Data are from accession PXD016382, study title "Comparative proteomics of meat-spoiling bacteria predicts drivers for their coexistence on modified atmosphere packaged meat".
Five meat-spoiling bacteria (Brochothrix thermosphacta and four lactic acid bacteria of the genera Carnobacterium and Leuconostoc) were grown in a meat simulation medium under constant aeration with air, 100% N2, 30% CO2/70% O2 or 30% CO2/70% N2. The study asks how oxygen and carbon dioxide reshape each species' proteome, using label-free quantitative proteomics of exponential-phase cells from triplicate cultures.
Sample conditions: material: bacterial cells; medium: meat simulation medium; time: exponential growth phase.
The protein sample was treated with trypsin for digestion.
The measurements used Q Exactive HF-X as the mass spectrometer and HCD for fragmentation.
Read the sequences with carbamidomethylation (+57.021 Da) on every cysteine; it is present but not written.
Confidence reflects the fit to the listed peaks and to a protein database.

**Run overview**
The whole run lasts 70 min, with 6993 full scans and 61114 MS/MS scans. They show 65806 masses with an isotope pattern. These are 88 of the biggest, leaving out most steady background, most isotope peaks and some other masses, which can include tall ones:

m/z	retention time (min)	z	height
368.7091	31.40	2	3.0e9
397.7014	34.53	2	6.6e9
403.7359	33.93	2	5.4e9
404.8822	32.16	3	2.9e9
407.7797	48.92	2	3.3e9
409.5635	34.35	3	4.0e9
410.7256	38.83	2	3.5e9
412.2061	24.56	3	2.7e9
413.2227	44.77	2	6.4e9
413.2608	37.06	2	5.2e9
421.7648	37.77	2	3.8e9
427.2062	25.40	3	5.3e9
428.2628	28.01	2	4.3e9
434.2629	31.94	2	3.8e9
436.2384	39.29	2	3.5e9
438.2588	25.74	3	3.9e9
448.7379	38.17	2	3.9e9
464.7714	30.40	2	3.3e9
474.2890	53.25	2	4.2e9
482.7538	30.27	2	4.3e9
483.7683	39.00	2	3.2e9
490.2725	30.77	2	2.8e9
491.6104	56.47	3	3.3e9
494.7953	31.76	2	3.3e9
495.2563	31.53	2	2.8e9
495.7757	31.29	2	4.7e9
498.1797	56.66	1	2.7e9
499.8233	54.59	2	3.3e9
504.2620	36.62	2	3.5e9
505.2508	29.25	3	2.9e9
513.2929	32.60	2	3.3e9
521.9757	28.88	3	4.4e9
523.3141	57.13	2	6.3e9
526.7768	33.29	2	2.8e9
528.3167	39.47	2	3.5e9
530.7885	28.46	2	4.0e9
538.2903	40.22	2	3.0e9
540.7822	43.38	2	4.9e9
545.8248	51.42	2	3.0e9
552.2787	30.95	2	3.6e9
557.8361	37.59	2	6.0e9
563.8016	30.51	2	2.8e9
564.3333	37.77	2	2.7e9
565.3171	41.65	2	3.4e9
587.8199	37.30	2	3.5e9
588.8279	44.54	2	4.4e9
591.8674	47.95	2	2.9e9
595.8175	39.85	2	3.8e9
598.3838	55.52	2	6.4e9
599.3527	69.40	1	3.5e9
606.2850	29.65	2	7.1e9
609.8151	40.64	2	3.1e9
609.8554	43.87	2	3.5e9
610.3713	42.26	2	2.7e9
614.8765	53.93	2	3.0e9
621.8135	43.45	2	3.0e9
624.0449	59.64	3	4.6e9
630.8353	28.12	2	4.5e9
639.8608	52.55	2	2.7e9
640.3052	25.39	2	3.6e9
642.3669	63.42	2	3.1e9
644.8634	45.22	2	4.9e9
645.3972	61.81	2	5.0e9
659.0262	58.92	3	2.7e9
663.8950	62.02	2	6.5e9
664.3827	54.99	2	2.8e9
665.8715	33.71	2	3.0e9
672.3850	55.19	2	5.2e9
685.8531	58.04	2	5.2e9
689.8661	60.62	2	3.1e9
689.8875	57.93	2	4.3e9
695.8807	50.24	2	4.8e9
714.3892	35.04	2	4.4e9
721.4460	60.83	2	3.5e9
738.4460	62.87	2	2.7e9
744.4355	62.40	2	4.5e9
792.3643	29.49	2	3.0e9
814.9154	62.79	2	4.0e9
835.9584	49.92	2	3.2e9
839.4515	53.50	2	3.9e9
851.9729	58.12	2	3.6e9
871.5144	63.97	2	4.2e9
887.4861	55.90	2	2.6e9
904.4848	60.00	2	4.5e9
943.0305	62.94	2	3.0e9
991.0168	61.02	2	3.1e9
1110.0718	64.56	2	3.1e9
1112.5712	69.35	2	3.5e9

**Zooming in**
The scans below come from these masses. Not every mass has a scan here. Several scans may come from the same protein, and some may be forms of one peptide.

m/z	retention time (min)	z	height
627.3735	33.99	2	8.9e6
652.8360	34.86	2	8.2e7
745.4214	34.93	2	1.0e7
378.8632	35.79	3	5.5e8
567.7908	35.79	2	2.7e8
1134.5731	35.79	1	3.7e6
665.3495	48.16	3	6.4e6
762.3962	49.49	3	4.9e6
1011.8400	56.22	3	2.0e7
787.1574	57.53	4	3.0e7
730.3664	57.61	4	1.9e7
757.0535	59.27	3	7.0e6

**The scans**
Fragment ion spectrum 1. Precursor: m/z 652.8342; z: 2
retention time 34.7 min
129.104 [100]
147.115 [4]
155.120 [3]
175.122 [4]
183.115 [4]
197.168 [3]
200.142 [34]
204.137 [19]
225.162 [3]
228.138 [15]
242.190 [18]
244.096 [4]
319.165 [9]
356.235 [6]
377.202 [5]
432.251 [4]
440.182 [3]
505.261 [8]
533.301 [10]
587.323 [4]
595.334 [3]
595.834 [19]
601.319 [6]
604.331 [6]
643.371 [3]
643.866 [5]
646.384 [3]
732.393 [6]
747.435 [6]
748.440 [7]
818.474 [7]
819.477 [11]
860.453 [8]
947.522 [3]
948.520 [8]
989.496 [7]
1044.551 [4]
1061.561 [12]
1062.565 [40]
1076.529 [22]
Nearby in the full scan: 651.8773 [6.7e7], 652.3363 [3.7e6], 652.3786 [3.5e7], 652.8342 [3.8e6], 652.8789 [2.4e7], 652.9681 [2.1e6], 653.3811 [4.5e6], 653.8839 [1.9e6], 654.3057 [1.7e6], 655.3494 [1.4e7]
Proposed sequence: NLSEQQVQAMR selected as M+1 (99%)
Fragment assignments:
175.122	y1
377.202	y3
505.261	y4
604.331	y5
732.393	y6
860.453	y7
989.496	y8
1076.529	y9
228.138	b2
200.142	a2

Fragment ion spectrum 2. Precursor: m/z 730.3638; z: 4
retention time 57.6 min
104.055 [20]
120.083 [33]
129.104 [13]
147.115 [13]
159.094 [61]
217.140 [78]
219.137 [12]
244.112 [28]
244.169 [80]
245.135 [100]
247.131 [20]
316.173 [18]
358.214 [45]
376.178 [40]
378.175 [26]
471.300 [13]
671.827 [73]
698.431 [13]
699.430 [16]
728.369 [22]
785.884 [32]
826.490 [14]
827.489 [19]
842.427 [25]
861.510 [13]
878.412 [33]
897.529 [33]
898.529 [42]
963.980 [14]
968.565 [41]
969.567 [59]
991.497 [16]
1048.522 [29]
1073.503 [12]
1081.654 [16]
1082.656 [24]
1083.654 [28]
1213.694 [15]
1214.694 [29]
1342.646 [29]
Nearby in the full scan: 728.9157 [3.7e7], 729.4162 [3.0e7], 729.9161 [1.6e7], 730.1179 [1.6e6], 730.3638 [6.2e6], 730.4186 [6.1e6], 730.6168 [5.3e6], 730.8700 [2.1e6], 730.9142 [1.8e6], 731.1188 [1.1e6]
Proposed sequence: KGTGQGSDFLGWIDLPTAYDKEEFSR selected as M+1 (90%)
Fragment assignments:
1073.503	y8
1342.646	y11
671.827	y11++
728.369	y12++
785.884	y13++
842.427	y14++
963.980	y16++
878.412	b9
991.497	b10
1048.522	b11
120.083	immonium F
159.094	immonium W

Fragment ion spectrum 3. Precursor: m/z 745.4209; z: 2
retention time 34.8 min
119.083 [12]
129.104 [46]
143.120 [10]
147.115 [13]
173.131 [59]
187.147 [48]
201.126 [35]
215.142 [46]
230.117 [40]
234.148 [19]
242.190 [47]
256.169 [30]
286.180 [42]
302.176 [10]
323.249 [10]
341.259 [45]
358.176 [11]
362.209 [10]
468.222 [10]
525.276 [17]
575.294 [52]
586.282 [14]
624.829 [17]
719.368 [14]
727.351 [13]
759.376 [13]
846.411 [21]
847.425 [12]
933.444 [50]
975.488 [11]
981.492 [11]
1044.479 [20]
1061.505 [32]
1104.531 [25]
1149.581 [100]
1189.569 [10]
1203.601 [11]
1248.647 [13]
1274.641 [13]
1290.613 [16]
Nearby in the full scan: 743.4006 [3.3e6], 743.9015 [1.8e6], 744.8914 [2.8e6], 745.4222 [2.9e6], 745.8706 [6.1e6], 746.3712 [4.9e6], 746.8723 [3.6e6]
Proposed sequence: LKVPAGTQTGTNFR (60%); other (40%)
Fragment assignments:
981.492	y9
1149.581	y11
575.294	y11++
1248.647	y12
624.829	y12++
242.190	b2
341.259	b3
323.249	b3-H2O
230.117	internal-AGT
358.176	internal-AGTQ
Probable co-eluting peptide: TLAVEQQSNEIEK [z=2] - y1 147.115, b2 215.142, b3 286.180, y6 719.368, y7 847.425, y8 975.488, y9 1104.531, y10 1203.601, y11 1274.641

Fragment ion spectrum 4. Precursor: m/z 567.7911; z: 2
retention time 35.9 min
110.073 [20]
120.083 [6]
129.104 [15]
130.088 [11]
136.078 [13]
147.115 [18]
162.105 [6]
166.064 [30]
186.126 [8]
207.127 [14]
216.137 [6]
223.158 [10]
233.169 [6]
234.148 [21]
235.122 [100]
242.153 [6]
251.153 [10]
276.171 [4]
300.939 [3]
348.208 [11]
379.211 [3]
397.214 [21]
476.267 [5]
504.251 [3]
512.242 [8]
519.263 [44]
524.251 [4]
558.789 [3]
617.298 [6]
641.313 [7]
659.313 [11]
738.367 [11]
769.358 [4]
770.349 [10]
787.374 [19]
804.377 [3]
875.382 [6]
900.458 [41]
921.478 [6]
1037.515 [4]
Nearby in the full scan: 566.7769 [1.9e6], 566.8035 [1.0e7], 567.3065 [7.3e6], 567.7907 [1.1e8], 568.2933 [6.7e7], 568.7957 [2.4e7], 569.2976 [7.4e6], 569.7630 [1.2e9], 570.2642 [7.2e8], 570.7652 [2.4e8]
Proposed sequence: PHIQFDYSK (99%)
Fragment assignments:
147.115	y1
234.148	y2
397.214	y3
512.242	y4
659.313	y5
787.374	y6
900.458	y7
1037.515	y8
519.263	y8++
235.122	b2
348.208	b3
476.267	b4
738.367	b6
129.104	y1-H2O
130.088	y1-NH3
216.137	y2-H2O
769.358	y6-H2O
770.349	y6-NH3
207.127	a2
558.789	precursor-H2O++
223.158	internal-HI-CO
242.153	internal-IQ
251.153	internal-HI
379.211	internal-HIQ
504.251	internal-IQFD
110.073	immonium H
120.083	immonium F
136.078	immonium Y

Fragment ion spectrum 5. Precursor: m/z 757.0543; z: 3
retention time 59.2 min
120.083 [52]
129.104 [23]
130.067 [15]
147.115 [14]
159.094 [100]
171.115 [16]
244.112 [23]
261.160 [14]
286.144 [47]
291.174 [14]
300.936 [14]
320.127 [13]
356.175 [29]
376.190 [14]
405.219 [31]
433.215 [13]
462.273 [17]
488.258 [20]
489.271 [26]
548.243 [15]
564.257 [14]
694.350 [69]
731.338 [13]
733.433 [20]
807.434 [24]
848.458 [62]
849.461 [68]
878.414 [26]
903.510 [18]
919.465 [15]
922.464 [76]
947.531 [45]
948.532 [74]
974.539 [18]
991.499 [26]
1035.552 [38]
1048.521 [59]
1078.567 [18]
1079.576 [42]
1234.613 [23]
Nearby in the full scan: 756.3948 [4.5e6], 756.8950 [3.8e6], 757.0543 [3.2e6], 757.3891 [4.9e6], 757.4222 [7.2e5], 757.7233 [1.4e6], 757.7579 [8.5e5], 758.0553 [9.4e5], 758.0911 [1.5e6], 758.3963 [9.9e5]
Proposed sequence: KGTGQGSDFLGWIDLPTAYDK (90%)
Fragment assignments:
147.115	y1
694.350	y6
807.434	y7
922.464	y8
1035.552	y9
731.338	b8
878.414	b9
991.499	b10
1048.521	b11
1234.613	b12
129.104	y1-H2O
376.190	internal-DFL
548.243	internal-PTAYD
120.083	immonium F
159.094	immonium W
Probable co-eluting peptide: LGDFMVDSALSSLR [z=2] - b2 171.115, b3 286.144, b4 433.215, y4 462.273, b5 564.257, y7 733.433, y8 848.458, y9 947.531, y10 1078.567

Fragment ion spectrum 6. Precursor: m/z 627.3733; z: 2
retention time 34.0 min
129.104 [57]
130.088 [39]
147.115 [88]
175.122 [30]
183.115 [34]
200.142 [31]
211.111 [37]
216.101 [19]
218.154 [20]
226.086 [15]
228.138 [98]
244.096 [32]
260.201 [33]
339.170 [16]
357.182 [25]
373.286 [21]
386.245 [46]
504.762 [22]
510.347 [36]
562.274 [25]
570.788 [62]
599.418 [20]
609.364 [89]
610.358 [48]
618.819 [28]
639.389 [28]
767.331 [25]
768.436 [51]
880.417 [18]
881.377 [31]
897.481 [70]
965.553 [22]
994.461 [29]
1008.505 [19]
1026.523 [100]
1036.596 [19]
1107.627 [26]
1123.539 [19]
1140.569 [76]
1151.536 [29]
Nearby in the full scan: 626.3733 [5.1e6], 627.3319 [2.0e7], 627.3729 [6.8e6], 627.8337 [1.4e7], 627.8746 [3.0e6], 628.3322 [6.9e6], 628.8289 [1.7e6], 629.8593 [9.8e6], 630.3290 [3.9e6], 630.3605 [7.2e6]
Proposed sequence: no peptide assigned

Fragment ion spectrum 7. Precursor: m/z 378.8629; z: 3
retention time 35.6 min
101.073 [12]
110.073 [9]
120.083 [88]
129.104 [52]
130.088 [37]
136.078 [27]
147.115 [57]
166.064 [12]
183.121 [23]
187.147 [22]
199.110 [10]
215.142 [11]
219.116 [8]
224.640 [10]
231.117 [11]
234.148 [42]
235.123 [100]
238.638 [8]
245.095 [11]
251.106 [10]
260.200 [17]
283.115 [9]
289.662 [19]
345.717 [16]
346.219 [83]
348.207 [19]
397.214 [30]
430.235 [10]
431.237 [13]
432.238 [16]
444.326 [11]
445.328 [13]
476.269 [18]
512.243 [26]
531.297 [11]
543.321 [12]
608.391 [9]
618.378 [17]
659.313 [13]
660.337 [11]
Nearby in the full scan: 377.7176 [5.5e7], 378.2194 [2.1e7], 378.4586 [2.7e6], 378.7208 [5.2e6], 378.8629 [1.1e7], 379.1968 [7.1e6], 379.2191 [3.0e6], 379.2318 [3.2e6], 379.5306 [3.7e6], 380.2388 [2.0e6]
The same neutral mass as scan 4, in a different charge state and at about the same time. Recurring here: scan 4's b2, b3, b4, y1, y2, y3, y4 and y5.
Proposed sequence: PHIQFDYSK (99%)
Fragment assignments:
147.115	y1
234.148	y2
397.214	y3
199.110	y3++
512.243	y4
659.313	y5
235.123	b2
348.207	b3
476.269	b4
238.638	b4++
129.104	y1-H2O
130.088	y1-NH3
251.106	internal-YS
101.073	immonium Q
110.073	immonium H
120.083	immonium F
136.078	immonium Y

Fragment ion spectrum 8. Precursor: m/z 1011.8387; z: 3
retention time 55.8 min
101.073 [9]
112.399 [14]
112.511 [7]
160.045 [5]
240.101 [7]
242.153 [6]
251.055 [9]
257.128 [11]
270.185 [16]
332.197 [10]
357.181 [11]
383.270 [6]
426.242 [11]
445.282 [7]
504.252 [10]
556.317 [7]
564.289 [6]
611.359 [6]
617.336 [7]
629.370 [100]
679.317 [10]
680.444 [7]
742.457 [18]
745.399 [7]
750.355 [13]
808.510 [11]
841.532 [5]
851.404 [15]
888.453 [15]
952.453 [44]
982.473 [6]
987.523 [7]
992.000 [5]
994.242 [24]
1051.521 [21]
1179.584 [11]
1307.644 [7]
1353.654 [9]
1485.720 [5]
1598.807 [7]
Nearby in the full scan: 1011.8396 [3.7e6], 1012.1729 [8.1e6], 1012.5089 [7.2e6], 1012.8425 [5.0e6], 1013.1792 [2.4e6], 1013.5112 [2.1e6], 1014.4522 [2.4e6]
Proposed sequence: IDQFLQPHEVDYLQQQVTTADEM[+15.9949]LR (99%)
Fragment assignments:
564.289	y4
679.317	y5
750.355	y6
851.404	y7
952.453	y8
1051.521	y9
1179.584	y10
1307.644	y11
357.181	b3
504.252	b4
617.336	b5
745.399	b6
1485.720	b12
1598.807	b13
992.000	b16++
888.453	y8-CH4SO
987.523	y9-CH4SO
101.073	immonium Q

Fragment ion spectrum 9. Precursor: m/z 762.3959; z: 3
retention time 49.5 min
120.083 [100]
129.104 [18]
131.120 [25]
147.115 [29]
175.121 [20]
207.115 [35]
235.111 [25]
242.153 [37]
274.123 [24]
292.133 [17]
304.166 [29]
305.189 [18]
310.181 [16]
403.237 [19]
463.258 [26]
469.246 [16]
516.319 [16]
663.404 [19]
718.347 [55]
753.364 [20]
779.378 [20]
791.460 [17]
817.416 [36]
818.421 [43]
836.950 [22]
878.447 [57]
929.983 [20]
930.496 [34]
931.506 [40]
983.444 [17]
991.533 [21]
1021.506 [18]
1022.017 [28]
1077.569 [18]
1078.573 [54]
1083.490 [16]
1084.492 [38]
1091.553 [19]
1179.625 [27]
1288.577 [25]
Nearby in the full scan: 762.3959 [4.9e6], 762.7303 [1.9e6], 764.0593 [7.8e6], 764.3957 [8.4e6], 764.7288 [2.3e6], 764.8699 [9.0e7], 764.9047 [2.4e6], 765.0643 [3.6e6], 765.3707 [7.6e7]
Proposed sequence: NELLRQGEAQESLVQGQEEK (35%); LQGQGEAGINGGPHGDLYVVFR selected as M+1 (10%); other (55%)
Fragment assignments (first sequence):
147.115	y1
718.347	y6
817.416	y7
930.496	y8

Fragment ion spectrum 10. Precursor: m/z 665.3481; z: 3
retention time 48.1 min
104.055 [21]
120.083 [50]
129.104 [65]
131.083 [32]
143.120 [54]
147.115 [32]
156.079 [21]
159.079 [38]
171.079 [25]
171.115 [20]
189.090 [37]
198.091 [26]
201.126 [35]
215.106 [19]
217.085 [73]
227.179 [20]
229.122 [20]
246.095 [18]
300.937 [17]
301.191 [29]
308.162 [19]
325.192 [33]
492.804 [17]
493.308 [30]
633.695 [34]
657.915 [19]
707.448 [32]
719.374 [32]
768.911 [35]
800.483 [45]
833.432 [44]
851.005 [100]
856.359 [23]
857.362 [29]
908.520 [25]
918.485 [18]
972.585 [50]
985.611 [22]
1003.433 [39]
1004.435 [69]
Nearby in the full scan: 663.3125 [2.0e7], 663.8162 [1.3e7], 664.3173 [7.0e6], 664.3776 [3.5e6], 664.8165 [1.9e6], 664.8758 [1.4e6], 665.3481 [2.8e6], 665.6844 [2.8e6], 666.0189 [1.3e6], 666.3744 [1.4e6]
Proposed sequence: ASGIEVSEQETNIFDKVK (90%)
Fragment assignments:
147.115	y1
719.374	y12++
768.911	y13++
833.432	y14++
918.485	y16++
159.079	b2
129.104	y1-H2O
198.091	b3-H2O
131.083	a2
120.083	immonium F

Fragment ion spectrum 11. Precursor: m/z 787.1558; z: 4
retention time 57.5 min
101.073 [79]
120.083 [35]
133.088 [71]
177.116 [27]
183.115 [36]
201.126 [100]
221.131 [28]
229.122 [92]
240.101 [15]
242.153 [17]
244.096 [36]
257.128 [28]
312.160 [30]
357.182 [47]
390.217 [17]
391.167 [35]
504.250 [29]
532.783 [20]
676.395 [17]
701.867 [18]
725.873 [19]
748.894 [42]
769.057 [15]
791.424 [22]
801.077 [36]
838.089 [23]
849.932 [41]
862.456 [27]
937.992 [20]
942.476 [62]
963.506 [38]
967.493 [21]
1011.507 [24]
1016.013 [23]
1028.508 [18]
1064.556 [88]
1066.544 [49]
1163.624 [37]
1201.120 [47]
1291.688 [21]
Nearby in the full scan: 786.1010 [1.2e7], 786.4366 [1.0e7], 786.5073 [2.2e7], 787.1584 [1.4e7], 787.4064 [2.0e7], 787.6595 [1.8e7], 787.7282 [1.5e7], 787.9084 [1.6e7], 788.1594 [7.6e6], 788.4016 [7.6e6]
Compared with scan 8, this peptide measures about 112.10 Da heavier. Recurring here: that scan's b3 and b4. Shifted by that mass: scan 8's y4 to 676.395 (y5 here), y5 to 791.424 (y6 here), y6 to 862.456 (y7 here), y7 to 963.506 (y8 here), y8 to 1064.556 (y9 here).
Proposed sequence: IDQFLQPHEVDYLQQQVTTADEMLRK (90%)
Fragment assignments:
676.395	y5
791.424	y6
862.456	y7
963.506	y8
1064.556	y9
532.783	y9++
1163.624	y10
1291.688	y11
1201.120	y20++
801.077	y20+++
1011.507	y25+++
229.122	b2
357.182	b3
504.250	b4
701.867	y12-NH3++
201.126	a2
242.153	internal-LQ
244.096	internal-DQ
257.128	internal-QQ
391.167	internal-DQF
101.073	immonium Q
120.083	immonium F

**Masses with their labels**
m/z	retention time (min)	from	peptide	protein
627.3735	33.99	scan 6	no label	-
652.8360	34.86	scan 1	NLSEQQVQAMR selected as M+1	dnaJ
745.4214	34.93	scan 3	LKVPAGTQTGTNFR (uncertain)	dnaJ, if the peptide is right
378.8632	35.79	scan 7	PHIQFDYSK	pgi
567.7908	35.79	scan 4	PHIQFDYSK	pgi
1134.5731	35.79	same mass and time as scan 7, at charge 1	PHIQFDYSK	pgi
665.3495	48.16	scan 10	ASGIEVSEQETNIFDKVK	dnaJ
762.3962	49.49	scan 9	NELLRQGEAQESLVQGQEEK (only a guess)	-
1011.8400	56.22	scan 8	IDQFLQPHEVDYLQQQVTTADEM[+15.9949]LR	pgi
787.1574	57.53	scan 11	IDQFLQPHEVDYLQQQVTTADEMLRK	pgi
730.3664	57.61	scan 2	KGTGQGSDFLGWIDLPTAYDKEEFSR selected as M+1	pgi
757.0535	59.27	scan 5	KGTGQGSDFLGWIDLPTAYDK	pgi

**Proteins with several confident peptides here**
- Scans 1 and 10: 2 peptides of Chaperone protein DnaJ (dnaJ, A0A2R7ZZS2). These scans cover residues 347-357 and 362-379 of its 391 residues. Scan 3 may belong here too.
- Scans 2, 4, 5, 7, 8 and 11: 5 peptides of Glucose-6-phosphate isomerase (pgi, A0A2R8A240). These scans cover residues 2-61 of its 448 residues.